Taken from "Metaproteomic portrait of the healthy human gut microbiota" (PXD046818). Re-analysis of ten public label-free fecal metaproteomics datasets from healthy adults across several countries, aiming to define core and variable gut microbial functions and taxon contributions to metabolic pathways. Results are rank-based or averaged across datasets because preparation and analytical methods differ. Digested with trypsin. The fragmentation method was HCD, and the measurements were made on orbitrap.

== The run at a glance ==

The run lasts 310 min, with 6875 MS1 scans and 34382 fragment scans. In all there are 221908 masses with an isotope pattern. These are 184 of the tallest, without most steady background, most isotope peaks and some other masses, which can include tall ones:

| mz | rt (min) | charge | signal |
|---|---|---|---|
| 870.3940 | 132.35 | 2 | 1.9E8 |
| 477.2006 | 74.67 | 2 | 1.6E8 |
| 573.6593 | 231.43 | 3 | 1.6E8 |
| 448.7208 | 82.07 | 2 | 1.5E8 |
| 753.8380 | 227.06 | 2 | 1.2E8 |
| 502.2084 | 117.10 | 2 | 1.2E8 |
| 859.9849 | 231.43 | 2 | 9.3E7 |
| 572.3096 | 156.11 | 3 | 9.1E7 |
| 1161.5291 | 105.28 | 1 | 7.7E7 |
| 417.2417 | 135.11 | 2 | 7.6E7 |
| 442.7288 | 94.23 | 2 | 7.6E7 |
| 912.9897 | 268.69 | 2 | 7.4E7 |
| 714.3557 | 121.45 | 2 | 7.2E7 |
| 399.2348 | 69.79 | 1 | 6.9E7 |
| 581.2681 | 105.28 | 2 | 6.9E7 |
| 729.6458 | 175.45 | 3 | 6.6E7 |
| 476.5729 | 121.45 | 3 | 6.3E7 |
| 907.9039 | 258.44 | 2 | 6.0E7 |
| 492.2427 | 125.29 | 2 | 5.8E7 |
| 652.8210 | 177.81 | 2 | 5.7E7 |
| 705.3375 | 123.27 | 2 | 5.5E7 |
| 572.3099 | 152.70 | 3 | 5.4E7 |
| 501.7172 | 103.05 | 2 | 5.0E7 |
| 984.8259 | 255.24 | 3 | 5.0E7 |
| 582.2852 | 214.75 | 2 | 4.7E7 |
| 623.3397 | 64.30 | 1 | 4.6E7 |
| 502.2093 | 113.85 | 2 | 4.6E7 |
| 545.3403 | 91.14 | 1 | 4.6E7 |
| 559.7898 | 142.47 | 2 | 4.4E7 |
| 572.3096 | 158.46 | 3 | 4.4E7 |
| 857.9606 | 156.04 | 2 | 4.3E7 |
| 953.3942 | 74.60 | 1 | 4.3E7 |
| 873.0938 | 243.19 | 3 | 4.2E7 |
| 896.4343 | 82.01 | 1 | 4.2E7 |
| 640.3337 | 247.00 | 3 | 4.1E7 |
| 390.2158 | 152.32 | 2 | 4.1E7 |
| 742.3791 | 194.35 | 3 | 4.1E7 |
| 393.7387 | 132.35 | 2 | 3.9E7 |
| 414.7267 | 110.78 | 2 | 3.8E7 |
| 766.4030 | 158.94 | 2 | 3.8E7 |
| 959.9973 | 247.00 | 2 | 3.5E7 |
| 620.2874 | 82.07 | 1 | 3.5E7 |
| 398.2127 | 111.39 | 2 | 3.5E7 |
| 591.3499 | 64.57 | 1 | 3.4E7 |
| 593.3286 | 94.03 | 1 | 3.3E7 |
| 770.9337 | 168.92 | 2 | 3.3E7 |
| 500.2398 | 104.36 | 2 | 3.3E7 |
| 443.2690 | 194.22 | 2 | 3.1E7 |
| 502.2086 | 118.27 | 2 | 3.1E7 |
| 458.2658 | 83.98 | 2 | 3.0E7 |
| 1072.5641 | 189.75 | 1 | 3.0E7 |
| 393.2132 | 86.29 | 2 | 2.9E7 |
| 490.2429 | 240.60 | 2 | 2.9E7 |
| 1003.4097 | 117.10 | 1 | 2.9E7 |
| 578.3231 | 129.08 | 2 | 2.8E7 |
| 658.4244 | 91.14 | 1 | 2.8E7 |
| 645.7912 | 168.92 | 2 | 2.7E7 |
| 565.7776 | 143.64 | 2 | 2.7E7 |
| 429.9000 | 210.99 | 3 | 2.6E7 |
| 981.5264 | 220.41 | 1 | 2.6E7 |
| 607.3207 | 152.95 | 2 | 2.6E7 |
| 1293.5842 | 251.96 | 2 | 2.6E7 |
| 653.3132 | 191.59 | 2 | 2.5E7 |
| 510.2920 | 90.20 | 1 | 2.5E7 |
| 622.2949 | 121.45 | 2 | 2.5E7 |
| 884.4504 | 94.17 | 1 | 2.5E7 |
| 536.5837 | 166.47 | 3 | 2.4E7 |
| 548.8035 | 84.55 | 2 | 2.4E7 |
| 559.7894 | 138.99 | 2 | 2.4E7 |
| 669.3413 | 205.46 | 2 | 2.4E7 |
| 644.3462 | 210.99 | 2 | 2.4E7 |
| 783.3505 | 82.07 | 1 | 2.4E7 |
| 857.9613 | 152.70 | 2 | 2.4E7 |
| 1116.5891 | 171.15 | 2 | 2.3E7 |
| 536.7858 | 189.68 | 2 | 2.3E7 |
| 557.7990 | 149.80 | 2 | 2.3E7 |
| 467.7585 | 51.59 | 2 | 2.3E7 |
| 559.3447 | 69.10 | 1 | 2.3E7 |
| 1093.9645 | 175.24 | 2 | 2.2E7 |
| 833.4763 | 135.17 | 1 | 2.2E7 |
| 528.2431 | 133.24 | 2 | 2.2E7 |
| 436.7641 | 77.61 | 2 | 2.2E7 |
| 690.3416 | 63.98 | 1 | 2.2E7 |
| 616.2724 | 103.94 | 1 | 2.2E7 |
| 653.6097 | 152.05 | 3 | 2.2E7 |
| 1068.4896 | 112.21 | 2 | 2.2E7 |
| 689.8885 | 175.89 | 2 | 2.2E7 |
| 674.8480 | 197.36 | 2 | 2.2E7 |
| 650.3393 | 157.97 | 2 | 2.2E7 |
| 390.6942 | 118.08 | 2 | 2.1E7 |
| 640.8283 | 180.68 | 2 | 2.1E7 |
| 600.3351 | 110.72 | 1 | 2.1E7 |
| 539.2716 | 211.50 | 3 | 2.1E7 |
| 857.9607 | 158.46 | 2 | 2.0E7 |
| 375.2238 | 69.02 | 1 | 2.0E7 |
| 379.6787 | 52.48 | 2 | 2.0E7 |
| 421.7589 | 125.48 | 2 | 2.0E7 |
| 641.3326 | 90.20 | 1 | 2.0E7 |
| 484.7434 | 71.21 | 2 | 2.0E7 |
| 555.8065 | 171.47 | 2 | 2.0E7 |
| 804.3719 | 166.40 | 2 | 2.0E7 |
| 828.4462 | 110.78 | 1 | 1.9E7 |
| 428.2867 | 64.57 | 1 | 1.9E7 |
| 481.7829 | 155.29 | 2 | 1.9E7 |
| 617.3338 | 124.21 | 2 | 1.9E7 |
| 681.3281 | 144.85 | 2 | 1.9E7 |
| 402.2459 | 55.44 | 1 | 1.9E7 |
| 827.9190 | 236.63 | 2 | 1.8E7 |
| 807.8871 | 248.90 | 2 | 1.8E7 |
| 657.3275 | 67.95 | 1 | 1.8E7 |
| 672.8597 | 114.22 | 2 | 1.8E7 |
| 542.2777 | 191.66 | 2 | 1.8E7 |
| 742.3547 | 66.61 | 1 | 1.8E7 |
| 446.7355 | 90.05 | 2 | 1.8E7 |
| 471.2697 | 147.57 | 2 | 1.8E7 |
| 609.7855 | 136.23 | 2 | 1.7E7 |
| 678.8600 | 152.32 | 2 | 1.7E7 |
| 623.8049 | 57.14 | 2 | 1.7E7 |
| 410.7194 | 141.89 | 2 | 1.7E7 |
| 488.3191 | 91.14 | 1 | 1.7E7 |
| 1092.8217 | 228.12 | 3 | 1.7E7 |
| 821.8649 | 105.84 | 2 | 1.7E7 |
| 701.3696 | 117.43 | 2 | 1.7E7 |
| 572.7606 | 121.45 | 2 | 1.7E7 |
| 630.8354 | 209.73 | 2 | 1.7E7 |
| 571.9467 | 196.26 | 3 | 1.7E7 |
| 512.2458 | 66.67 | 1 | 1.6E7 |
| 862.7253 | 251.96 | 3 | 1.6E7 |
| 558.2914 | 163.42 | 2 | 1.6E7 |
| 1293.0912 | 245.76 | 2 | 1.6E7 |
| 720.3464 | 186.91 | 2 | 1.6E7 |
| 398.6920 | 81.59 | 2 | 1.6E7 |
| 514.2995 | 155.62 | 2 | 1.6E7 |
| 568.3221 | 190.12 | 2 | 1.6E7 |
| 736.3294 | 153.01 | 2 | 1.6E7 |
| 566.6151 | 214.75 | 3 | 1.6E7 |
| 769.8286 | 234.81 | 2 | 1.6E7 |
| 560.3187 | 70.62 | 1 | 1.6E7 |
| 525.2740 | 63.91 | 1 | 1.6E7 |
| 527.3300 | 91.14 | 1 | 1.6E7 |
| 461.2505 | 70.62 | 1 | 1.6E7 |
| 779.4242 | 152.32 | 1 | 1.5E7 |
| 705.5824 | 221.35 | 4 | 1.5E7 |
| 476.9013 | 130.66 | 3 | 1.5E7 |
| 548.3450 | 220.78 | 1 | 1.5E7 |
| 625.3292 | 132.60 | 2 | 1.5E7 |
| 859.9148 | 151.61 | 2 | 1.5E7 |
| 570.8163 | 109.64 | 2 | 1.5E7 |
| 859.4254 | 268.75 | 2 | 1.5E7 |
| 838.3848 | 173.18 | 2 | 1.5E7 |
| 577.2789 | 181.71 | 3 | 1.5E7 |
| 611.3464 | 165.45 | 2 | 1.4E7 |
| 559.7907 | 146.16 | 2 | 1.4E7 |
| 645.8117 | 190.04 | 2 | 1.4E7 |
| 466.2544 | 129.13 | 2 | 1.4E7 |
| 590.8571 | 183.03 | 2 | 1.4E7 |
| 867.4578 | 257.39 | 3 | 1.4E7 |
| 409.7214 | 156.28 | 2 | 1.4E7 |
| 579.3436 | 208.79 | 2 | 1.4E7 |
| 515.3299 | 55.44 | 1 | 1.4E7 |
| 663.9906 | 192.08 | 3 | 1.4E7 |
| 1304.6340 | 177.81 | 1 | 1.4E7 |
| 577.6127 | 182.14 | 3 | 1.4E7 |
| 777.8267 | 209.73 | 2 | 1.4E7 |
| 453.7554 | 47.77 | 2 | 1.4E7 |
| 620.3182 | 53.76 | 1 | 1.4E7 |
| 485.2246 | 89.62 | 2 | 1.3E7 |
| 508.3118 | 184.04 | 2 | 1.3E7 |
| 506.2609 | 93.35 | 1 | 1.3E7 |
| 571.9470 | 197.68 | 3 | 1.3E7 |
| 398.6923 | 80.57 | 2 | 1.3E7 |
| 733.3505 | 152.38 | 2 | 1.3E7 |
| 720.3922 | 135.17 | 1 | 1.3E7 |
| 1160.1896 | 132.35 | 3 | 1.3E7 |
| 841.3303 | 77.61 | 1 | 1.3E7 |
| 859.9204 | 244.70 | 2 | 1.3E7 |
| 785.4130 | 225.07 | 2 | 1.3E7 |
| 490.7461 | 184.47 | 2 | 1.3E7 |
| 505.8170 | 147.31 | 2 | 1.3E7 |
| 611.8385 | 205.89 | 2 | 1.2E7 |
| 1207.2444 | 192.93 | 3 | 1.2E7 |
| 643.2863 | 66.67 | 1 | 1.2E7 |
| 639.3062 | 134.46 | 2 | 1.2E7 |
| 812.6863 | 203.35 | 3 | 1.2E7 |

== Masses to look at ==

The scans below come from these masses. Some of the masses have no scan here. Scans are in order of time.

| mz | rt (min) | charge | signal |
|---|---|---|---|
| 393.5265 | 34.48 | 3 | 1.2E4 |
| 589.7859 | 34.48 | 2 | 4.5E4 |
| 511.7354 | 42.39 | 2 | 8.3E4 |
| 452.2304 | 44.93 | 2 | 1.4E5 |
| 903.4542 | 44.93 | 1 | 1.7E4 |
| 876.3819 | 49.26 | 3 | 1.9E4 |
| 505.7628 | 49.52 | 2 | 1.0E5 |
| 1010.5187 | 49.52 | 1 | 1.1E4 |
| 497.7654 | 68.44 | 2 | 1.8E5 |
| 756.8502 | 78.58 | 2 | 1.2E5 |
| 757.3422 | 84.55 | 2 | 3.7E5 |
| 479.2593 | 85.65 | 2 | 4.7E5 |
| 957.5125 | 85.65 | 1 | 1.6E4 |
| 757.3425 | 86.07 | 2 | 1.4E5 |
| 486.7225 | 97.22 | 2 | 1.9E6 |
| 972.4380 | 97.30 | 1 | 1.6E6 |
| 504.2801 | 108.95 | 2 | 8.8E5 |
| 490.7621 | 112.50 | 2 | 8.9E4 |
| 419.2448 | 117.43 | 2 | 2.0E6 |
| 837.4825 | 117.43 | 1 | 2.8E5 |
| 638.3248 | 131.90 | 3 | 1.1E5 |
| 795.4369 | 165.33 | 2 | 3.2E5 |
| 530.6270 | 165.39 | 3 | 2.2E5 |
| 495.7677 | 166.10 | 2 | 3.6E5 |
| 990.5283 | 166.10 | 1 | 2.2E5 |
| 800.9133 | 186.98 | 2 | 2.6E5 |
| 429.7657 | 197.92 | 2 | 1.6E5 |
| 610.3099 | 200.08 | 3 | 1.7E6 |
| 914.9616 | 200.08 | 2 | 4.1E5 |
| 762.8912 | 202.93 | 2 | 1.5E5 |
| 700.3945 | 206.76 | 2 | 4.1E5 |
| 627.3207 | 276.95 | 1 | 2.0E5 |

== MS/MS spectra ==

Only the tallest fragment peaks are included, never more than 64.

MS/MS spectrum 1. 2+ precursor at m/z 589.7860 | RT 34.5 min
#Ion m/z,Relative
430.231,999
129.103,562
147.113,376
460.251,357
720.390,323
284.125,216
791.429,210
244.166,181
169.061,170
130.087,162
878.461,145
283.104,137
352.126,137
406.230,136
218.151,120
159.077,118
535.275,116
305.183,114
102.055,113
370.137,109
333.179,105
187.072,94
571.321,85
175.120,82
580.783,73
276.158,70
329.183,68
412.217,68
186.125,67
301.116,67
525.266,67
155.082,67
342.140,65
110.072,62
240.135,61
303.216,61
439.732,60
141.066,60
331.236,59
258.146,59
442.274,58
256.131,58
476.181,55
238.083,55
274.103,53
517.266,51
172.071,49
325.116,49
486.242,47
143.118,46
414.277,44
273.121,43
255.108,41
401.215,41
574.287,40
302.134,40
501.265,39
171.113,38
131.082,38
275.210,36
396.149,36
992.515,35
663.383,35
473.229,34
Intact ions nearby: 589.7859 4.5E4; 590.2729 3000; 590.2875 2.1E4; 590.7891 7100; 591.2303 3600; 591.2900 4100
Likeliest peptide: EGNSAGKETSAK
Probability: 99%
Peak labels:
* 102.06 = a1
* 129.10 = y1-H2O
* 130.09 = y1-NH3
* 147.11 = y1
* 159.08 = a2
* 169.06 = b2-H2O
* 187.07 = b2
* 218.15 = y2
* 273.12 = a3
* 283.10 = b3-H2O
* 301.12 = b3
* 305.18 = y3
* 370.14 = b4-H2O
* 406.23 = y4
* 439.73 = y9 2+
* 517.27 = y5-H2O
* 525.27 = y11 2+
* 535.28 = y5
* 580.78 = p-H2O 2+
* 720.39 = y7
* 791.43 = y8
* 878.46 = y9

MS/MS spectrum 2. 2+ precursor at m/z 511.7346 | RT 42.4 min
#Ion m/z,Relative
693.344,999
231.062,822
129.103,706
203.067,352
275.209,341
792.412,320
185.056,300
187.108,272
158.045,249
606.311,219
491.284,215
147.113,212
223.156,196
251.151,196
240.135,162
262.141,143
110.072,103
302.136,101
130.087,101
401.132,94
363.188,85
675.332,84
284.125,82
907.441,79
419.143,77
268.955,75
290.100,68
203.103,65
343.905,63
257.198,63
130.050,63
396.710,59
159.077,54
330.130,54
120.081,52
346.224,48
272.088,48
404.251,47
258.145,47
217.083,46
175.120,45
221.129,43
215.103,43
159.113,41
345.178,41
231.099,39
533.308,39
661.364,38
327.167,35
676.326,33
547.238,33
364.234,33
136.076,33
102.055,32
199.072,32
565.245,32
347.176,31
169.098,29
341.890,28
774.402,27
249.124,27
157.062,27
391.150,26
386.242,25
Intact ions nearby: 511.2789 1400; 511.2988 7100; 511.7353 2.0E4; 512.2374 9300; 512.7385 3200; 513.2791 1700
Likeliest peptide: N(deam)DVSDSEKK
Probability: 99%
Peak labels:
* 102.06 = imm. E
* 129.10 = y1-H2O
* 130.09 = y1-NH3
* 147.11 = y1
* 159.11 = internal VS-CO
* 169.10 = internal VS-H2O
* 187.11 = internal VS
* 199.07 = internal SE-H2O
* 203.07 = a2
* 215.10 = internal DV
* 217.08 = internal SE
* 231.06 = b2
* 240.14 = internal EK-H2O
* 257.20 = y2-H2O
* 258.15 = internal EK
* 272.09 = internal SDS-H2O
* 275.21 = y2
* 290.10 = internal SDS
* 302.14 = a3
* 327.17 = internal SEK-H2O
* 330.13 = b3
* 345.18 = internal SEK
* 347.18 = y6 2+
* 386.24 = y3-H2O
* 396.71 = y7 2+
* 404.25 = y3
* 419.14 = internal SDSE
* 491.28 = y4
* 606.31 = y5
* 675.33 = y6-H2O
* 693.34 = y6
* 774.40 = y7-H2O
* 792.41 = y7
* 907.44 = y8

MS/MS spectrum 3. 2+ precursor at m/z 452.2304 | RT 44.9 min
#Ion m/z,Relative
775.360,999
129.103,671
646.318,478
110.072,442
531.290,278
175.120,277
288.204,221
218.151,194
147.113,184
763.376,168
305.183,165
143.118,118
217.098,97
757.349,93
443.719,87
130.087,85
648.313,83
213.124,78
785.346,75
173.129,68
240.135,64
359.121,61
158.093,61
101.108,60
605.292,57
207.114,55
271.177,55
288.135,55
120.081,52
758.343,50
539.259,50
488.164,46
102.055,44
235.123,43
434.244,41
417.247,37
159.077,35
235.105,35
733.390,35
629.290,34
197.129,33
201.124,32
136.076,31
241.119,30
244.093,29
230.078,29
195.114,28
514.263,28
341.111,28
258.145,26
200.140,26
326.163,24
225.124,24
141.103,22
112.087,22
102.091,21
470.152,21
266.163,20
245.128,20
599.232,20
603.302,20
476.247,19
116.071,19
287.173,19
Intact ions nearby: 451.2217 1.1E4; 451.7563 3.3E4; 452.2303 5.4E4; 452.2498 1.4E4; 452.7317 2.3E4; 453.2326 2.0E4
Likeliest peptide: KEDNELR
Probability: 99%
Peak labels:
* 101.11 = a1
* 102.06 = imm. E
* 112.09 = imm. R-NH3
* 158.09 = y1-NH3
* 175.12 = y1
* 230.08 = internal DN
* 235.11 = b4-H2O 2+
* 240.14 = b2-H2O
* 241.12 = b2-NH3
* 244.09 = internal NE
* 258.15 = b2
* 271.18 = y2-NH3
* 288.20 = y2
* 341.11 = internal EDN-H2O
* 359.12 = internal EDN
* 417.25 = y3
* 443.72 = p-NH3 2+
* 488.16 = internal EDNE
* 514.26 = y4-NH3
* 531.29 = y4
* 599.23 = b5-NH3
* 629.29 = y5-NH3
* 646.32 = y5
* 757.35 = y6-H2O
* 775.36 = y6

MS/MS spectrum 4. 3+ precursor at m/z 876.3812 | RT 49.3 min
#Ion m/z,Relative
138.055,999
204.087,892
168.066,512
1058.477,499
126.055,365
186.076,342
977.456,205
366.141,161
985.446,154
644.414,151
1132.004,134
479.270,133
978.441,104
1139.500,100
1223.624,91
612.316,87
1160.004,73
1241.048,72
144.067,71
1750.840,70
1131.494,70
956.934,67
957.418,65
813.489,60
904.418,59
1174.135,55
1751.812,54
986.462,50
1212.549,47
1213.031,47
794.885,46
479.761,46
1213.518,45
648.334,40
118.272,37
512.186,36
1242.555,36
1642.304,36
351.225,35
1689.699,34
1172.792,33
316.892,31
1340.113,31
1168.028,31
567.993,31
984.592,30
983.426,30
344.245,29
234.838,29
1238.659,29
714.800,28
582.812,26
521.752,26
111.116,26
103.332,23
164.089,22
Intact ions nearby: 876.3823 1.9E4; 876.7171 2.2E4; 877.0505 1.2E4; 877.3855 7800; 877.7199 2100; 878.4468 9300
Likeliest peptide: unassigned

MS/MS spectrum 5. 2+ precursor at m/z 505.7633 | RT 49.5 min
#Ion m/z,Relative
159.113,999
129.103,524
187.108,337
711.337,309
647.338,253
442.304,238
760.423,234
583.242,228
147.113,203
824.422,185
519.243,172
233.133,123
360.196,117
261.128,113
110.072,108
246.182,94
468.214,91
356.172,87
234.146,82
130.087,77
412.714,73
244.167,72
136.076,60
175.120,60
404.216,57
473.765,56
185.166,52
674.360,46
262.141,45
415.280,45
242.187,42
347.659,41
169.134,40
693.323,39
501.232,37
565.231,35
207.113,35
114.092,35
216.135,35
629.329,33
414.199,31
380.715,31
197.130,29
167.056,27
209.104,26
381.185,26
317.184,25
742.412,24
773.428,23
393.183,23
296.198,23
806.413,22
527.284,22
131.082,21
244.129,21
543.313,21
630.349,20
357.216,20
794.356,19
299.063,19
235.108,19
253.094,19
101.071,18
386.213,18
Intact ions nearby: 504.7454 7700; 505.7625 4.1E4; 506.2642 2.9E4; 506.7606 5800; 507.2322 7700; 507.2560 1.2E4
Likeliest peptide: SVIKDSM(ox)SK
Probability: 99%
Peak labels:
* 129.10 = y1-H2O
* 130.09 = y1-NH3
* 147.11 = y1
* 159.11 = a2
* 187.11 = b2
* 216.14 = y2-H2O
* 234.15 = y2
* 242.19 = internal IK
* 244.13 = internal KD
* 317.18 = y3-CH4SO
* 347.66 = y6-NH3 2+
* 356.17 = y6 2+
* 357.22 = internal IKD
* 380.72 = y7-CH4SO 2+
* 381.19 = y3
* 404.22 = y4-CH4SO
* 412.71 = y7 2+
* 468.21 = y4
* 473.77 = p-CH4SO 2+
* 519.24 = y5-CH4SO
* 543.31 = b5
* 565.23 = y5-H2O
* 583.24 = y5
* 630.35 = b6
* 647.34 = y6-CH4SO
* 693.32 = y6-H2O
* 711.34 = y6
* 760.42 = y7-CH4SO
* 806.41 = y7-H2O
* 824.42 = y7

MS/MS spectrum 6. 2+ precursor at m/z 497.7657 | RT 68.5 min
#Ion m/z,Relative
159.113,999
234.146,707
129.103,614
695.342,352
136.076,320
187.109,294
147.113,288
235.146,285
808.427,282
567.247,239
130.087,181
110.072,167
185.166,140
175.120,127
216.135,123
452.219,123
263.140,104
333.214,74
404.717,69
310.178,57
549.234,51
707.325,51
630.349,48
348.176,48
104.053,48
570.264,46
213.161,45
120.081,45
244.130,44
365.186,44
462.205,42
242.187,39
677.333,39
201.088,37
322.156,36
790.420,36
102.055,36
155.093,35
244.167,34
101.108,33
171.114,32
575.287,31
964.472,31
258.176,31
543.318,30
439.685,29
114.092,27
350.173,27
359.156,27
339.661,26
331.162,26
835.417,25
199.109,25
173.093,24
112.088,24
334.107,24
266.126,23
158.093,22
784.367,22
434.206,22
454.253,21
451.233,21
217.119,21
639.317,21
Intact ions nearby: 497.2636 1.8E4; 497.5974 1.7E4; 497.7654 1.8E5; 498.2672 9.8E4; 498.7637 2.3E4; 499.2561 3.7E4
Relative to scan 5, this peptide measures about 16.00 Da lighter. Recurring here: that scan's b2, b5, b6, y1 and y2. Shifted by that mass, divided by the ion's charge: scan 5's y3 to 365.19, y4 to 452.22, y5 to 567.25, y6 to 695.34, y6 2+ to 348.18.
Likeliest peptide: SVIKDSMSK
Probability: 99%
Peak labels:
* 101.11 = imm. K
* 104.05 = imm. M
* 129.10 = y1-H2O
* 130.09 = y1-NH3
* 147.11 = y1
* 159.11 = a2
* 185.17 = internal VI-CO
* 187.11 = b2
* 213.16 = internal VI
* 216.14 = y2-H2O
* 217.12 = y2-NH3
* 234.15 = y2
* 242.19 = internal IK
* 244.13 = internal KD
* 331.16 = internal KDS
* 334.11 = internal DSM
* 339.66 = y6-NH3 2+
* 348.18 = y6 2+
* 365.19 = y3
* 404.72 = y7 2+
* 434.21 = y4-H2O
* 452.22 = y4
* 454.25 = y8 2+
* 462.21 = internal KDSM
* 543.32 = b5
* 549.23 = y5-H2O
* 567.25 = y5
* 630.35 = b6
* 677.33 = y6-H2O
* 695.34 = y6
* 790.42 = y7-H2O
* 808.43 = y7

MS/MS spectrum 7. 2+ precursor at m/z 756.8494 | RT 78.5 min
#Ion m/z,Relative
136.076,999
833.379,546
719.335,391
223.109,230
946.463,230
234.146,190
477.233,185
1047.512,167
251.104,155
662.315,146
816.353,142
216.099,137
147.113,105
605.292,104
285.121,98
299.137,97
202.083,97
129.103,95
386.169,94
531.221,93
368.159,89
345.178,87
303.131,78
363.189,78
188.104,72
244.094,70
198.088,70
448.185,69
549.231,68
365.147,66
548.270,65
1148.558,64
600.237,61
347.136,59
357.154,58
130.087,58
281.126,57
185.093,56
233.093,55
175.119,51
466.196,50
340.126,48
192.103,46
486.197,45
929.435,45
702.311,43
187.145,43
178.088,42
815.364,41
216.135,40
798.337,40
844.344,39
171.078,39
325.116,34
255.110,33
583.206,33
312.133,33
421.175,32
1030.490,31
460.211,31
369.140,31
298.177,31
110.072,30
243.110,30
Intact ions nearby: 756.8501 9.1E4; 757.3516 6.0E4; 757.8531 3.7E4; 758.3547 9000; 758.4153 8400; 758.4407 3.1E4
Likeliest peptide: YSNTSINGAGANESK
Probability: 98%
Peak labels:
* 129.10 = y1-H2O
* 130.09 = y1-NH3
* 136.08 = imm. Y
* 147.11 = y1
* 188.10 = internal NT-CO
* 198.09 = internal NT-H2O
* 202.08 = internal SN
* 216.10 = internal NT
* 216.14 = y2-H2O
* 223.11 = a2
* 233.09 = b2-H2O
* 234.15 = y2
* 243.11 = internal NGA
* 244.09 = internal NE
* 251.10 = b2
* 285.12 = internal SNT-H2O
* 303.13 = internal SNT
* 345.18 = y3-H2O
* 347.14 = b3-H2O
* 363.19 = y3
* 365.15 = b3
* 448.19 = b4-H2O
* 466.20 = b4
* 477.23 = y4
* 548.27 = y5
* 605.29 = y6
* 1030.49 = y11-NH3
* 1047.51 = y11
* 1148.56 = y12

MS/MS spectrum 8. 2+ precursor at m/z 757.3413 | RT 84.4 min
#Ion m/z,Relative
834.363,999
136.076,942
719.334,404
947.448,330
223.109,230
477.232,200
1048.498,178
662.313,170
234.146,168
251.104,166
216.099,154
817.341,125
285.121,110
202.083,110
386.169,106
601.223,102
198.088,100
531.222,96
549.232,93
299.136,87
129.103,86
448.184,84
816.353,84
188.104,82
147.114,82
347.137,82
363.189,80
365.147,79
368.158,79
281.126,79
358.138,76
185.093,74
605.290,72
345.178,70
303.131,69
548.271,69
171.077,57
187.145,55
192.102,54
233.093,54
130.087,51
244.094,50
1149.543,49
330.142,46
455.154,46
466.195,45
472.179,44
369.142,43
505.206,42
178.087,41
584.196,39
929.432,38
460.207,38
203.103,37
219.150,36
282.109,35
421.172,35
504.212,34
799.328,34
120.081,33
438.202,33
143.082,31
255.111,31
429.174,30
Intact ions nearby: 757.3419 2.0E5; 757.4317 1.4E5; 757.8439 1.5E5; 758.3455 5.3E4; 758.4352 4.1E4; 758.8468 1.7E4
Compared with scan 7, the neutral mass is about 0.98 Da heavier. Recurring here: that scan's b3, b4, y1, y2, y3, y4, y5 and y6. Shifted by that mass: scan 7's y11 to 1048.50, y12 to 1149.54.
Likeliest peptide: YSNTSIN(deam)GAGANESK
Probability: 90%
Peak labels:
* 129.10 = y1-H2O
* 130.09 = y1-NH3
* 136.08 = imm. Y
* 147.11 = y1
* 223.11 = a2
* 233.09 = b2-H2O
* 234.15 = y2
* 244.09 = internal N(deam)GA
* 251.10 = b2
* 285.12 = internal SNT-H2O
* 303.13 = internal SNT
* 345.18 = y3-H2O
* 347.14 = b3-H2O
* 363.19 = y3
* 365.15 = b3
* 438.20 = a4
* 448.18 = b4-H2O
* 460.21 = y4-NH3
* 466.20 = b4
* 477.23 = y4
* 548.27 = y5
* 605.29 = y6
* 1048.50 = y11
* 1149.54 = y12

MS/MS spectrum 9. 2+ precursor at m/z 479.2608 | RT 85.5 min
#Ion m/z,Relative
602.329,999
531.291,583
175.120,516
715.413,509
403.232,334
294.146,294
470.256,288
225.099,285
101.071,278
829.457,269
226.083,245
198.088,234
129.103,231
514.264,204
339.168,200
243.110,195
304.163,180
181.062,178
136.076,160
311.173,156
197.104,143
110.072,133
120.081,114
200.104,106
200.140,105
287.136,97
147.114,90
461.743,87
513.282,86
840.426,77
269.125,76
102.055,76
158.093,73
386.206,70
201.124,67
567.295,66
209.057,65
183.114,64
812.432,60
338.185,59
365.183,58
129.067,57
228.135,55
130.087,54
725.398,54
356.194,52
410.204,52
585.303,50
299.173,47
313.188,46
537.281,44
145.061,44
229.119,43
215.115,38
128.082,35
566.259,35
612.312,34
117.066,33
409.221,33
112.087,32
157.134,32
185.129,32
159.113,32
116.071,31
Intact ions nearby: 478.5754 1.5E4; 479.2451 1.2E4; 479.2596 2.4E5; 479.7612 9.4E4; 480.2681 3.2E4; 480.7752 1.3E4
Likeliest peptide: QNLAQVER
Probability: 99%
Peak labels:
* 101.07 = a1
* 102.06 = imm. E
* 112.09 = imm. R-NH3
* 157.13 = internal LA-CO
* 158.09 = y1-NH3
* 175.12 = y1
* 185.13 = internal LA
* 200.10 = internal AQ
* 200.14 = internal NL-CO
* 201.12 = internal VE-CO
* 215.12 = a2
* 225.10 = b2-H2O
* 226.08 = b2-NH3
* 228.14 = internal NL
* 229.12 = internal VE
* 243.11 = b2
* 287.14 = y2-NH3
* 299.17 = internal NLA
* 304.16 = y2
* 313.19 = internal LAQ
* 338.19 = b3-H2O
* 339.17 = b3-NH3
* 356.19 = b3
* 386.21 = y3-NH3
* 403.23 = y3
* 409.22 = b4-H2O
* 410.20 = b4-NH3
* 470.26 = p-H2O 2+
* 513.28 = y4-H2O
* 514.26 = y4-NH3
* 531.29 = y4
* 537.28 = b5-H2O
* 585.30 = y5-NH3
* 602.33 = y5
* 715.41 = y6
* 812.43 = y7-NH3
* 829.46 = y7

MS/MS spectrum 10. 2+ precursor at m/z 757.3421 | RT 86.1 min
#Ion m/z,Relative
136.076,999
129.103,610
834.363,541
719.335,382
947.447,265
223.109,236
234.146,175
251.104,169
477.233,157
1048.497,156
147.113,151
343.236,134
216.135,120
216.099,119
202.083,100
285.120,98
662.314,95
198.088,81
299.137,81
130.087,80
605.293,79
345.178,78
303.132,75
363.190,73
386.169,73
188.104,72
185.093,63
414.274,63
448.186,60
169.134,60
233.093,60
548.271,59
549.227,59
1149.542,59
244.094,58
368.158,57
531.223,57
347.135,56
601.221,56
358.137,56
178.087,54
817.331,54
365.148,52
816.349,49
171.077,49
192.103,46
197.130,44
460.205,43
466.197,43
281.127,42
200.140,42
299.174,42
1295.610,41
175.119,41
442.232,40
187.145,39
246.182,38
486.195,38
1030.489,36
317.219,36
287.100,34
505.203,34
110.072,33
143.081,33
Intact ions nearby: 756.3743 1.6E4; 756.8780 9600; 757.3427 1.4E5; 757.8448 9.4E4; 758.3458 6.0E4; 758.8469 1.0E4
Same precursor as scan 8, but 2 min later. Recurring here: scan 8's y1, y2, y3, y4, y5, y6, y11 and y12.
Likeliest peptide: YSNTSIN(deam)GAGANESK
Probability: 95%
Peak labels:
* 129.10 = y1-H2O
* 130.09 = y1-NH3
* 136.08 = imm. Y
* 147.11 = y1
* 188.10 = internal NT-CO
* 198.09 = internal NT-H2O
* 202.08 = internal SN
* 216.10 = internal NT
* 216.14 = y2-H2O
* 223.11 = a2
* 233.09 = b2-H2O
* 234.15 = y2
* 244.09 = internal NE
* 251.10 = b2
* 285.12 = internal SNT-H2O
* 303.13 = internal SNT
* 345.18 = y3-H2O
* 347.14 = b3-H2O
* 363.19 = y3
* 365.15 = b3
* 448.19 = b4-H2O
* 460.21 = y4-NH3
* 466.20 = b4
* 477.23 = y4
* 548.27 = y5
* 605.29 = y6
* 1030.49 = y11-H2O
* 1048.50 = y11
* 1149.54 = y12

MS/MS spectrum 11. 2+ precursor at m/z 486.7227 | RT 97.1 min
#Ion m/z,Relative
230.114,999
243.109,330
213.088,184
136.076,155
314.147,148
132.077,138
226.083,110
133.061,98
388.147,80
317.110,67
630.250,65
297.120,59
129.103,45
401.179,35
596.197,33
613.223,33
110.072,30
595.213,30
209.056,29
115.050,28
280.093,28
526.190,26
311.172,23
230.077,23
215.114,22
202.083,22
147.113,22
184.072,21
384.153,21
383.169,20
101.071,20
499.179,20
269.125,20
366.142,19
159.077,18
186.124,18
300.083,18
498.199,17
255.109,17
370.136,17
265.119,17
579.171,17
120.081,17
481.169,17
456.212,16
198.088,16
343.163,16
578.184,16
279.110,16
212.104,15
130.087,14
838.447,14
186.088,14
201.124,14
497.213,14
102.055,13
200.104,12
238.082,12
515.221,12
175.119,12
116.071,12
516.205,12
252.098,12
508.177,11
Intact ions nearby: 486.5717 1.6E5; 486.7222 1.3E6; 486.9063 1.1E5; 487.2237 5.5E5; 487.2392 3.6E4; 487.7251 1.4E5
Likeliest peptide: NQASNDLPN
Probability: 99%
Peak labels:
* 101.07 = imm. Q
* 115.05 = y1-H2O
* 133.06 = y1
* 159.08 = internal AS
* 184.07 = internal SN-H2O
* 200.10 = internal QA
* 202.08 = internal SN
* 212.10 = y2-H2O
* 213.09 = y2-NH3
* 215.11 = a2
* 226.08 = b2-NH3
* 230.08 = internal ND
* 230.11 = y2
* 243.11 = b2
* 297.12 = b3-NH3
* 314.15 = b3
* 317.11 = internal SND
* 343.16 = internal NDL
* 383.17 = b4-H2O
* 384.15 = b4-NH3
* 388.15 = internal ASND
* 401.18 = b4
* 497.21 = b5-H2O
* 498.20 = b5-NH3
* 515.22 = b5
* 613.22 = b6-NH3
* 630.25 = b6

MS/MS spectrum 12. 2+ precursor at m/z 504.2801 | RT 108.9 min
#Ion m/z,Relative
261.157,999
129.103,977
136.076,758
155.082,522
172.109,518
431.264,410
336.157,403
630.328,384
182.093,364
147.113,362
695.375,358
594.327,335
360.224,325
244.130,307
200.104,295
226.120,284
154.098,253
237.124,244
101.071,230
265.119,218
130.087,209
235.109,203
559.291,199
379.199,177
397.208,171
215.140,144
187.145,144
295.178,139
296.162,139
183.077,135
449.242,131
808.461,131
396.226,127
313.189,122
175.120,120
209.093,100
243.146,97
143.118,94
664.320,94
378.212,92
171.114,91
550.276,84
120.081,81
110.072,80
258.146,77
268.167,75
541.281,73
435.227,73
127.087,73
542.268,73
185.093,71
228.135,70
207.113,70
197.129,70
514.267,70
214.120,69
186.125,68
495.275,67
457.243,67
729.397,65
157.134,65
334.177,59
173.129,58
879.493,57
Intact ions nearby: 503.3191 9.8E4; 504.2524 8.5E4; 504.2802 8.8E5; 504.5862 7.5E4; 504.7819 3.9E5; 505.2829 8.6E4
Likeliest peptide: QALTYAVNK
Probability: 99%
Peak labels:
* 101.07 = a1
* 129.10 = y1-H2O
* 130.09 = y1-NH3
* 136.08 = imm. Y
* 143.12 = internal AV-CO
* 147.11 = y1
* 171.11 = internal AV
* 172.11 = a2
* 182.09 = b2-H2O
* 183.08 = b2-NH3
* 186.13 = internal VN-CO
* 187.15 = internal LT-CO
* 197.13 = internal LT-H2O
* 200.10 = b2
* 207.11 = internal YA-CO
* 214.12 = internal VN
* 215.14 = internal LT
* 235.11 = internal YA
* 237.12 = internal TY-CO
* 243.15 = y2-H2O
* 244.13 = y2-NH3
* 261.16 = y2
* 265.12 = internal TY
* 295.18 = b3-H2O
* 296.16 = b3-NH3
* 313.19 = b3
* 334.18 = internal YAV
* 336.16 = internal TYA
* 360.22 = y3
* 396.23 = b4-H2O
* 397.21 = b4-NH3
* 431.26 = y4
* 435.23 = internal TYAV
* 449.24 = internal ALTY
* 495.28 = p-H2O 2+
* 559.29 = b5-H2O
* 594.33 = y5
* 630.33 = b6-H2O
* 695.38 = y6
* 729.40 = b7-H2O
* 808.46 = y7
* 879.49 = y8

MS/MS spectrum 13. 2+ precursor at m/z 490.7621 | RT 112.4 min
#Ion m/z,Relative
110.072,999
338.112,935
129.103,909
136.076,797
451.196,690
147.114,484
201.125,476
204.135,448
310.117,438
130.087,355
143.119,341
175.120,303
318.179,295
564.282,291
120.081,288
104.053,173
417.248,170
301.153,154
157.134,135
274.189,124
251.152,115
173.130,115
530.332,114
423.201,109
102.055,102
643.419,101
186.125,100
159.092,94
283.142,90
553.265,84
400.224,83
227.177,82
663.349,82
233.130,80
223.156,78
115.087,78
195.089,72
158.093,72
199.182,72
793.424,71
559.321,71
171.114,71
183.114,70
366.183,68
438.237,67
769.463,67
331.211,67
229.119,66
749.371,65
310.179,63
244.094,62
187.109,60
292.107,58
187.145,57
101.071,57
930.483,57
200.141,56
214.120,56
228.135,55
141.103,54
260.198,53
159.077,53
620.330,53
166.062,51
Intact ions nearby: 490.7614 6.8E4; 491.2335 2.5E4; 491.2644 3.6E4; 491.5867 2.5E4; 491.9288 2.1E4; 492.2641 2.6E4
Likeliest peptide: (fo)-DGHLIVNGK
Probability: 85%
Competing matches: something else (prob. 15%)
Peak labels:
* 110.07 = imm. H
* 129.10 = y1-H2O
* 130.09 = y1-NH3
* 147.11 = y1
* 186.13 = y2-H2O
* 187.11 = y2-NH3
* 195.09 = internal GH
* 199.18 = internal LI-CO
* 204.14 = y2
* 214.12 = internal VN
* 223.16 = internal HL-CO
* 227.18 = internal LI
* 251.15 = internal HL
* 301.15 = y3-NH3
* 310.12 = a3
* 318.18 = y3
* 338.11 = b3
* 400.22 = y4-NH3
* 417.25 = y4
* 423.20 = a4
* 451.20 = b4
* 530.33 = y5
* 564.28 = b5
* 643.42 = y6
* 663.35 = b6

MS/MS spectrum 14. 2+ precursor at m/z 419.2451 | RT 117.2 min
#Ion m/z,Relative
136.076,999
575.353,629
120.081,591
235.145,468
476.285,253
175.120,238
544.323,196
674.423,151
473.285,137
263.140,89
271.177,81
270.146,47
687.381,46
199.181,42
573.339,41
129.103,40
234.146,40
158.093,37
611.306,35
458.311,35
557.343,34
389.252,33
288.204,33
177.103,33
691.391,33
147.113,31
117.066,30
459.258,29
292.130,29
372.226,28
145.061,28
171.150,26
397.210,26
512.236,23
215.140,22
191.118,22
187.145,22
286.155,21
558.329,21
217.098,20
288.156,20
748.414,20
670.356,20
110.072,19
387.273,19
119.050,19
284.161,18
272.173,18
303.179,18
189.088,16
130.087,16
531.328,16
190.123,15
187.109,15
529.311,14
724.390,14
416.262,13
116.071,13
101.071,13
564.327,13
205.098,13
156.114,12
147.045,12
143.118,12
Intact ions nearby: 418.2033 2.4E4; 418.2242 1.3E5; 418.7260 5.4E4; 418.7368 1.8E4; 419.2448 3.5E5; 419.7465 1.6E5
Likeliest peptide: YVVSTLR
Probability: 99%
Peak labels:
* 136.08 = imm. Y
* 158.09 = y1-NH3
* 175.12 = y1
* 187.11 = internal VS
* 187.15 = internal TL-CO
* 189.09 = internal ST
* 215.14 = internal TL
* 235.15 = a2
* 263.14 = b2
* 270.15 = internal VST-H2O
* 271.18 = y2-NH3
* 288.16 = internal VST
* 288.20 = y2
* 372.23 = y3-NH3
* 389.25 = y3
* 459.26 = y4-NH3
* 476.29 = y4
* 557.34 = y5-H2O
* 558.33 = y5-NH3
* 575.35 = y5
* 674.42 = y6

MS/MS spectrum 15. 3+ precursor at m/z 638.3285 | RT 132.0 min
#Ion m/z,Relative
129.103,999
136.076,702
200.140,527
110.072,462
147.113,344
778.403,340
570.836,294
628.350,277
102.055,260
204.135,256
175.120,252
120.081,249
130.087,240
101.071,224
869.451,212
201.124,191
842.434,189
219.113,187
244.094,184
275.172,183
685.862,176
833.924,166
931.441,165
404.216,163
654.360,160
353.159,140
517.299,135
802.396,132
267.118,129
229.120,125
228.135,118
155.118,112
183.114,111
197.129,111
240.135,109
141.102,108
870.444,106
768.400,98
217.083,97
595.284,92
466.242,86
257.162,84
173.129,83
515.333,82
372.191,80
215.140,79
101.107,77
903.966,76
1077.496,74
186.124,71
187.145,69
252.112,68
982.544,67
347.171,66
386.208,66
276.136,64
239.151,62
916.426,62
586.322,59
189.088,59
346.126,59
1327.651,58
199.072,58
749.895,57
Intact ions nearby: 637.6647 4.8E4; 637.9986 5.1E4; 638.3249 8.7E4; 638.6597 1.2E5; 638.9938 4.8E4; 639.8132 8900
Likeliest peptide: KQDLTSEEITNHIEAGK
Probability: 99%
Peak labels:
* 101.07 = imm. Q
* 101.11 = a1
* 102.06 = imm. E
* 110.07 = imm. H
* 129.10 = y1-H2O
* 130.09 = y1-NH3
* 147.11 = y1
* 186.12 = y2-H2O
* 204.14 = y2
* 239.15 = b2-H2O
* 240.14 = b2-NH3
* 257.16 = b2
* 275.17 = y3
* 346.13 = internal SEE
* 353.16 = internal TNH
* 372.19 = b3
* 386.21 = y4-H2O
* 404.22 = y4
* 466.24 = internal ITNH
* 517.30 = y5
* 586.32 = b5
* 654.36 = y6
* 768.40 = y7
* 802.40 = b7
* 869.45 = y8
* 931.44 = b8
* 982.54 = y9
* 1327.65 = y12

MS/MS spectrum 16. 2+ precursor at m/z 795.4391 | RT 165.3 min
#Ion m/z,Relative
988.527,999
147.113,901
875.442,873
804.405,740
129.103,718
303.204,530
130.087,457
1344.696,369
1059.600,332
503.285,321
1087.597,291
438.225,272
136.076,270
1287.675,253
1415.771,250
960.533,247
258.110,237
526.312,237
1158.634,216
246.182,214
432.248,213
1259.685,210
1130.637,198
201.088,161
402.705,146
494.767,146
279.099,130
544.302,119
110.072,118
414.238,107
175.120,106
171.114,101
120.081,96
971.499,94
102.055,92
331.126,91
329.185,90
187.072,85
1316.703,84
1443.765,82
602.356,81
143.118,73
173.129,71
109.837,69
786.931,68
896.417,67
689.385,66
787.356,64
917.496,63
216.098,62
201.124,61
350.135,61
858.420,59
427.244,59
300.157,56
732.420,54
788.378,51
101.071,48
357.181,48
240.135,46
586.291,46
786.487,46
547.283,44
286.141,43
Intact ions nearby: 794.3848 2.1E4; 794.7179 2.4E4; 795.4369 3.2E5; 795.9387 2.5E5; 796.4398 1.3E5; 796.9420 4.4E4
Likeliest peptide: RAQAVYDALVAEGVK
Probability: 99%
Peak labels:
* 101.07 = imm. Q
* 102.06 = imm. E
* 129.10 = y1-H2O
* 130.09 = y1-NH3
* 136.08 = imm. Y
* 143.12 = internal AV-CO
* 147.11 = y1
* 171.11 = internal AV
* 187.07 = internal DA
* 201.09 = internal AE
* 246.18 = y2
* 258.11 = internal AEG
* 279.10 = internal YD
* 286.14 = internal EGV
* 300.16 = internal DAL
* 303.20 = y3
* 350.14 = internal YDA
* 357.18 = internal VAEG
* 402.71 = b7 2+
* 414.24 = y4-H2O
* 427.24 = b4
* 432.25 = y4
* 438.23 = b8 2+
* 494.77 = b9 2+
* 503.29 = y5
* 526.31 = b5
* 544.30 = b10 2+
* 602.36 = y6
* 786.93 = p-NH3 2+
* 804.41 = b7
* 858.42 = b8-NH3
* 875.44 = b8
* 960.53 = a9
* 971.50 = b9-NH3
* 988.53 = b9
* 1059.60 = a10
* 1087.60 = b10
* 1130.64 = a11
* 1158.63 = b11
* 1259.69 = a12
* 1287.68 = b12
* 1316.70 = a13
* 1344.70 = b13
* 1415.77 = y14-H2O
* 1443.77 = b14

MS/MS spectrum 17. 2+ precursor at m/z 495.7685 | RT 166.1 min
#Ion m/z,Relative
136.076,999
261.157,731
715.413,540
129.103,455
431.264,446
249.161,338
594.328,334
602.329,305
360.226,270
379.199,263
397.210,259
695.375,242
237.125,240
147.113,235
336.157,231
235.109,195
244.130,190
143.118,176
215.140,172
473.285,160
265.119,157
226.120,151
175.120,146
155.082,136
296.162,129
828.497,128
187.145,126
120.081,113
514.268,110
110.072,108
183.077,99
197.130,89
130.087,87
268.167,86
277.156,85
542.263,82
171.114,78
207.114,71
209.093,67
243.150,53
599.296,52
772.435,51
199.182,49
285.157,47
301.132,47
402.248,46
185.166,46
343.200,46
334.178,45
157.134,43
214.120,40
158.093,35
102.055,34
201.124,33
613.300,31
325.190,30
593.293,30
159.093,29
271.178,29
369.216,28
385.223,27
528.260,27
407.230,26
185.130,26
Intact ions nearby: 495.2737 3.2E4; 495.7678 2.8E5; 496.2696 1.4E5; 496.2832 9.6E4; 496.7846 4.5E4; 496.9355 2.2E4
Against scan 12, the neutral mass is about 17.02 Da lighter. The peaks in common include scan 12's y1, y2, y3, y4, y5 and y6. Shifted by that mass: that scan's b2 to 183.08, b3 to 296.16.
Likeliest peptide: (pyro)-QALTYAVNK
Probability: 99%
Peak labels:
* 129.10 = y1-H2O
* 130.09 = y1-NH3
* 136.08 = imm. Y
* 143.12 = internal AV-CO
* 147.11 = y1
* 155.08 = a2
* 157.13 = internal AL-CO
* 171.11 = internal AV
* 183.08 = b2
* 185.13 = internal AL
* 187.15 = internal LT-CO
* 197.13 = internal LT-H2O
* 207.11 = internal YA-CO
* 214.12 = internal VN
* 215.14 = internal LT
* 235.11 = internal YA
* 237.13 = internal TY-CO
* 244.13 = y2-NH3
* 261.16 = y2
* 265.12 = internal TY
* 268.17 = a3
* 285.16 = internal AVN
* 296.16 = b3
* 334.18 = internal YAV
* 336.16 = internal TYA
* 343.20 = y3-NH3
* 360.23 = y3
* 369.22 = a4
* 379.20 = b4-H2O
* 397.21 = b4
* 431.26 = y4
* 542.26 = b5-H2O
* 594.33 = y5
* 613.30 = b6-H2O
* 695.38 = y6

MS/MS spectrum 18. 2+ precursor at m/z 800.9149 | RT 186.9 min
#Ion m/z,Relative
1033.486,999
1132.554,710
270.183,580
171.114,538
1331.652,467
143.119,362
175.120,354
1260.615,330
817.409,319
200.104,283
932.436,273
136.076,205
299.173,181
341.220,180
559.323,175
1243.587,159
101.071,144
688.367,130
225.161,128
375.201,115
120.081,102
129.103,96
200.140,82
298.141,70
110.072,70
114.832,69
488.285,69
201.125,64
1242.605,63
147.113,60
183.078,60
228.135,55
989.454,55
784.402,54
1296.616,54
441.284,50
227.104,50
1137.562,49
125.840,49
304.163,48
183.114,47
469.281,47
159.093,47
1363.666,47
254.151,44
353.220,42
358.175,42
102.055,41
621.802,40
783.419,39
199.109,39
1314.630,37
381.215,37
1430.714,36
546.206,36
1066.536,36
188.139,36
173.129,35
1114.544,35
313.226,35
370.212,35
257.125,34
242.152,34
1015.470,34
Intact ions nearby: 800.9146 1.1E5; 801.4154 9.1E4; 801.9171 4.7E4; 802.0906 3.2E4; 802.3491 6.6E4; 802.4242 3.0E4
Likeliest peptide: GLVAQVTDEEALAER
Probability: 99%
Peak labels:
* 101.07 = imm. Q
* 102.06 = imm. E
* 143.12 = a2
* 171.11 = b2
* 173.13 = internal VT-CO
* 175.12 = y1
* 183.11 = internal VT-H2O
* 200.10 = internal AQ
* 200.14 = internal QV-CO
* 201.13 = internal VT
* 228.14 = internal QV
* 270.18 = b3
* 299.17 = internal VAQ
* 304.16 = y2
* 313.23 = a4
* 341.22 = b4
* 358.18 = y3-NH3
* 375.20 = y3
* 441.28 = a5
* 469.28 = b5
* 488.29 = y4
* 559.32 = y5
* 621.80 = y11-H2O 2+
* 688.37 = y6
* 817.41 = y7
* 932.44 = y8
* 1015.47 = y9-H2O
* 1033.49 = y9
* 1114.54 = y10-H2O
* 1132.55 = y10
* 1242.61 = y11-H2O
* 1243.59 = y11-NH3
* 1260.62 = y11
* 1314.63 = y12-NH3
* 1331.65 = y12
* 1430.71 = y13

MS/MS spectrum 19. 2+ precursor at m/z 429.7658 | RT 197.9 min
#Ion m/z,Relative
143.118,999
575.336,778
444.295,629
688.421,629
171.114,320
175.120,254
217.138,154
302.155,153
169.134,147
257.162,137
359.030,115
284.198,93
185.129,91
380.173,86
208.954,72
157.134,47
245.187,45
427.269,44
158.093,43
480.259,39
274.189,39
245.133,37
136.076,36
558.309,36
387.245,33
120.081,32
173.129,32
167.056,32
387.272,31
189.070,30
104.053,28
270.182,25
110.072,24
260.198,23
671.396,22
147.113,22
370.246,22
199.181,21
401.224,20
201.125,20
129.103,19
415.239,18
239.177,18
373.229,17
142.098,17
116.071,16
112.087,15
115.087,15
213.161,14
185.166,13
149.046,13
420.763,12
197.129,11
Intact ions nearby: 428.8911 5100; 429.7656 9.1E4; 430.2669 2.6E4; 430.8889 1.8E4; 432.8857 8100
Likeliest peptide: GILMGLVR
Probability: 99%
Peak labels:
* 104.05 = imm. M
* 112.09 = imm. R-NH3
* 143.12 = a2
* 158.09 = y1-NH3
* 171.11 = b2
* 175.12 = y1
* 185.17 = internal LV-CO
* 189.07 = internal MG
* 213.16 = internal LV
* 217.14 = internal LM-CO
* 245.13 = internal LM
* 257.16 = y2-NH3
* 270.18 = internal GLV
* 274.19 = y2
* 284.20 = b3
* 302.16 = internal LMG
* 370.25 = y3-NH3
* 387.25 = a4
* 387.27 = y3
* 401.22 = internal MGLV
* 415.24 = b4
* 420.76 = p-H2O 2+
* 427.27 = y4-NH3
* 444.30 = y4
* 558.31 = y5-NH3
* 575.34 = y5
* 671.40 = y6-NH3
* 688.42 = y6

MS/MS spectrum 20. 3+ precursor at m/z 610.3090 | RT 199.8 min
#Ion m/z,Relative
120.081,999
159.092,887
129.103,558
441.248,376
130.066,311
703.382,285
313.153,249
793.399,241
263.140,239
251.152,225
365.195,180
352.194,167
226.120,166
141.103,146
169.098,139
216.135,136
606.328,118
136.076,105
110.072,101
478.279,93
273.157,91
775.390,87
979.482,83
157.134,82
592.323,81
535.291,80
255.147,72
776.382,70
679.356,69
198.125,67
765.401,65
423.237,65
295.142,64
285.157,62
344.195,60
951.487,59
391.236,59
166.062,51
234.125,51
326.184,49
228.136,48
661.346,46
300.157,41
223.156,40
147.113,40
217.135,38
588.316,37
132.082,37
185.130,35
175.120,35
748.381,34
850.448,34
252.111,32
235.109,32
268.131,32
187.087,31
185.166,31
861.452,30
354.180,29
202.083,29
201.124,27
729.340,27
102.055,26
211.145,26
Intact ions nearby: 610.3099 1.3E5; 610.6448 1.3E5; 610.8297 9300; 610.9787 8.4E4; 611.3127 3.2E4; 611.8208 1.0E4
Likeliest peptide: LHNLNSNWFPAGSKPF
Probability: 99%
Peak labels:
* 110.07 = imm. H
* 120.08 = imm. F
* 141.10 = internal PA-CO
* 159.09 = imm. W
* 169.10 = internal PA
* 198.13 = internal SK-H2O
* 202.08 = internal NS
* 216.14 = internal SK
* 223.16 = a2
* 226.12 = internal PAG
* 228.14 = internal NL
* 251.15 = b2
* 252.11 = internal HN
* 255.15 = internal GSK-H2O
* 263.14 = y2
* 273.16 = internal GSK
* 313.15 = internal PAGS
* 344.20 = internal AGSK
* 352.19 = y7 2+
* 365.20 = b3
* 391.24 = y3
* 441.25 = internal PAGSK
* 478.28 = b4
* 535.29 = y5
* 588.32 = y6-H2O
* 592.32 = b5
* 606.33 = y6
* 661.35 = b6-H2O
* 679.36 = b6
* 703.38 = y7
* 765.40 = a7
* 775.39 = b7-H2O
* 793.40 = b7
* 850.45 = y8
* 951.49 = a8
* 979.48 = b8

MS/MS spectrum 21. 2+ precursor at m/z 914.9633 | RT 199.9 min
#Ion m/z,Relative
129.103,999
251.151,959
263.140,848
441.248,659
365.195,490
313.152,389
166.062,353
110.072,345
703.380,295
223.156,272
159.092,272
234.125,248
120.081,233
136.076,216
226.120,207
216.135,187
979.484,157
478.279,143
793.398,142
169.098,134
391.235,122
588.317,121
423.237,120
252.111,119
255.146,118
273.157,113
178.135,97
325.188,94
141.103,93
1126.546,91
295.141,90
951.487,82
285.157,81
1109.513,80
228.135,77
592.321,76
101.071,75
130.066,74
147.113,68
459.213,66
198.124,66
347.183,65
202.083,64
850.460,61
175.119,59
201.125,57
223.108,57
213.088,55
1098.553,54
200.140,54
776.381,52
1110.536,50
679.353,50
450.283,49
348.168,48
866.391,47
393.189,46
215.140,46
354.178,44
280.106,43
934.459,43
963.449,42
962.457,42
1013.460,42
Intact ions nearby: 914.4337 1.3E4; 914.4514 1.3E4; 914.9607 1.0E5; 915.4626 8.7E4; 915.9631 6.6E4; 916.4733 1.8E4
The same neutral mass as scan 20, at another charge and at about the same time. The peaks in common include that scan's b4, b5, b6, b7, b8, y2, y3 and y7.
Likeliest peptide: LHNLNSNWFPAGSKPF
Probability: 99%
Peak labels:
* 110.07 = imm. H
* 120.08 = imm. F
* 141.10 = internal PA-CO
* 159.09 = imm. W
* 169.10 = internal PA
* 198.12 = internal SK-H2O
* 200.14 = internal NL-CO
* 202.08 = internal NS
* 216.14 = internal SK
* 223.16 = a2
* 226.12 = internal PAG
* 228.14 = internal NL
* 251.15 = b2
* 252.11 = internal HN
* 255.15 = internal GSK-H2O
* 263.14 = y2
* 273.16 = internal GSK
* 313.15 = internal PAGS
* 347.18 = b3-H2O
* 348.17 = b3-NH3
* 365.20 = b3
* 391.24 = y3
* 441.25 = internal PAGSK
* 450.28 = a4
* 478.28 = b4
* 588.32 = y6-H2O
* 592.32 = b5
* 679.35 = b6
* 703.38 = y7
* 793.40 = b7
* 951.49 = a8
* 962.46 = b8-NH3
* 979.48 = b8
* 1098.55 = a9
* 1109.51 = b9-NH3
* 1126.55 = b9

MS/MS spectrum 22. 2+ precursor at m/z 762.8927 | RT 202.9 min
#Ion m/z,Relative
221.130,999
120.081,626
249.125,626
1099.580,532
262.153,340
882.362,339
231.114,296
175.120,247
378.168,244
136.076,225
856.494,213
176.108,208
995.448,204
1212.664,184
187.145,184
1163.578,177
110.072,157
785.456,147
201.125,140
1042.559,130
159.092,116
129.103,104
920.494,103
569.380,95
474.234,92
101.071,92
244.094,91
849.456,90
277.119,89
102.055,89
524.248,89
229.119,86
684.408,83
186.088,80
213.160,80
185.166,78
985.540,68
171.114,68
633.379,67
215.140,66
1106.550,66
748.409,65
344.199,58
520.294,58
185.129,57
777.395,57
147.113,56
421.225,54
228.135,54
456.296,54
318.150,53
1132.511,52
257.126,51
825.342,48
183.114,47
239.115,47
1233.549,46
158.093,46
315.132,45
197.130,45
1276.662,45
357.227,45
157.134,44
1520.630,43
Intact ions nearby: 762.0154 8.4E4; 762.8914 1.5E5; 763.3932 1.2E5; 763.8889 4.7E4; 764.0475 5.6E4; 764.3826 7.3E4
Likeliest peptide: FTLGGEATDIVVM(ox)R
Probability: 99%
Peak labels:
* 102.06 = imm. E
* 120.08 = imm. F
* 158.09 = y1-NH3
* 175.12 = y1
* 221.13 = a2
* 228.14 = internal LGG
* 231.11 = b2-H2O
* 244.09 = internal GGE
* 249.13 = b2
* 315.13 = internal GGEA
* 344.20 = b3-H2O
* 357.23 = y3-CH4SO
* 421.23 = y3
* 456.30 = y4-CH4SO
* 520.29 = y4
* 569.38 = y5-CH4SO
* 633.38 = y5
* 684.41 = y6-CH4SO
* 748.41 = y6
* 785.46 = y7-CH4SO
* 849.46 = y7
* 856.49 = y8-CH4SO
* 920.49 = y8
* 985.54 = y9-CH4SO
* 1042.56 = y10-CH4SO
* 1099.58 = y11-CH4SO
* 1106.55 = y10
* 1163.58 = y11
* 1212.66 = y12-CH4SO
* 1276.66 = y12

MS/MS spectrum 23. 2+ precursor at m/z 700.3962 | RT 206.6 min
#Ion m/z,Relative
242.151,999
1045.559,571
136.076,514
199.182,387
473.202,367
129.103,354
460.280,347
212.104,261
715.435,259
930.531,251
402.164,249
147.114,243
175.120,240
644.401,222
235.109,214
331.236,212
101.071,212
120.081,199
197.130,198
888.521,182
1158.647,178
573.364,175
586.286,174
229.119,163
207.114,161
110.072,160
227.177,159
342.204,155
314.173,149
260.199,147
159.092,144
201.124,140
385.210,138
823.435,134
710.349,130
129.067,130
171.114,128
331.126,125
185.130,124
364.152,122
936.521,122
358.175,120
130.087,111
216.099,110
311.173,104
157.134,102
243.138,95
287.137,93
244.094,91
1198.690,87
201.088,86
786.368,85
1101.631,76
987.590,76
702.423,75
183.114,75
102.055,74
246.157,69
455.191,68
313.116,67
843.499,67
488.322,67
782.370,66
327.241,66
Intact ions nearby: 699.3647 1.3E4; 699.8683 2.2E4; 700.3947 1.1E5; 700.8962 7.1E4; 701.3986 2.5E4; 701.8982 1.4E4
Likeliest peptide: GALIDSQAAIEALK
Probability: 99%
Peak labels:
* 101.07 = a2
* 102.06 = imm. E
* 129.07 = b2
* 129.10 = y1-H2O
* 130.09 = y1-NH3
* 147.11 = y1
* 242.15 = b3
* 260.20 = y2
* 287.14 = internal SQA
* 313.12 = internal DSQ-H2O
* 314.17 = internal AIE
* 331.13 = internal DSQ
* 331.24 = y3
* 342.20 = internal LID
* 358.18 = internal SQAA
* 385.21 = internal AAIE
* 402.16 = internal DSQA
* 460.28 = y4
* 573.36 = y5
* 644.40 = y6
* 715.44 = y7
* 843.50 = y8
* 930.53 = y9
* 1045.56 = y10
* 1158.65 = y11

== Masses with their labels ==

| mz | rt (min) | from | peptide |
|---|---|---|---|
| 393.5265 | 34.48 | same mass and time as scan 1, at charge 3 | EGNSAGKETSAK |
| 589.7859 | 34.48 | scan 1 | EGNSAGKETSAK |
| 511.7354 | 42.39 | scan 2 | N(deam)DVSDSEKK |
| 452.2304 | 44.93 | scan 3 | KEDNELR |
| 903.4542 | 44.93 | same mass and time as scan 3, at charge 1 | KEDNELR |
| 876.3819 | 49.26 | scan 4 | unknown |
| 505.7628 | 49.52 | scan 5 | SVIKDSM(ox)SK |
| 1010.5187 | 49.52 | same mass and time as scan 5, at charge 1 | SVIKDSM(ox)SK |
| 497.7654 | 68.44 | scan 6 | SVIKDSMSK |
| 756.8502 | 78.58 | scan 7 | YSNTSINGAGANESK |
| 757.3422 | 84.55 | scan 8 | YSNTSIN(deam)GAGANESK |
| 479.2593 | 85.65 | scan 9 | QNLAQVER |
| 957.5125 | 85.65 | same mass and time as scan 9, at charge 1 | QNLAQVER |
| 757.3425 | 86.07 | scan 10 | YSNTSIN(deam)GAGANESK |
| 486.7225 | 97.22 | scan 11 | NQASNDLPN |
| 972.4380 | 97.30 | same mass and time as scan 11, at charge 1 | NQASNDLPN |
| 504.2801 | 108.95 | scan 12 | QALTYAVNK |
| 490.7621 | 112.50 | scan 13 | (fo)-DGHLIVNGK |
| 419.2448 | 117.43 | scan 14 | YVVSTLR |
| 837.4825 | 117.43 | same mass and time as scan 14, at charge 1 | YVVSTLR |
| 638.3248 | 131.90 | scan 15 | KQDLTSEEITNHIEAGK |
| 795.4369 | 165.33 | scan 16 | RAQAVYDALVAEGVK |
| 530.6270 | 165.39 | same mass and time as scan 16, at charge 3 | RAQAVYDALVAEGVK |
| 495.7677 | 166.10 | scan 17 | (pyro)-QALTYAVNK |
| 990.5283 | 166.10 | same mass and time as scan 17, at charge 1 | (pyro)-QALTYAVNK |
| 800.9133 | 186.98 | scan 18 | GLVAQVTDEEALAER |
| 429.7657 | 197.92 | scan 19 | GILMGLVR |
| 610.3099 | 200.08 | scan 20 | LHNLNSNWFPAGSKPF |
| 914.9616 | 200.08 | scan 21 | LHNLNSNWFPAGSKPF |
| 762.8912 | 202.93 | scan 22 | FTLGGEATDIVVM(ox)R |
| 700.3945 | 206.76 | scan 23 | GALIDSQAAIEALK |
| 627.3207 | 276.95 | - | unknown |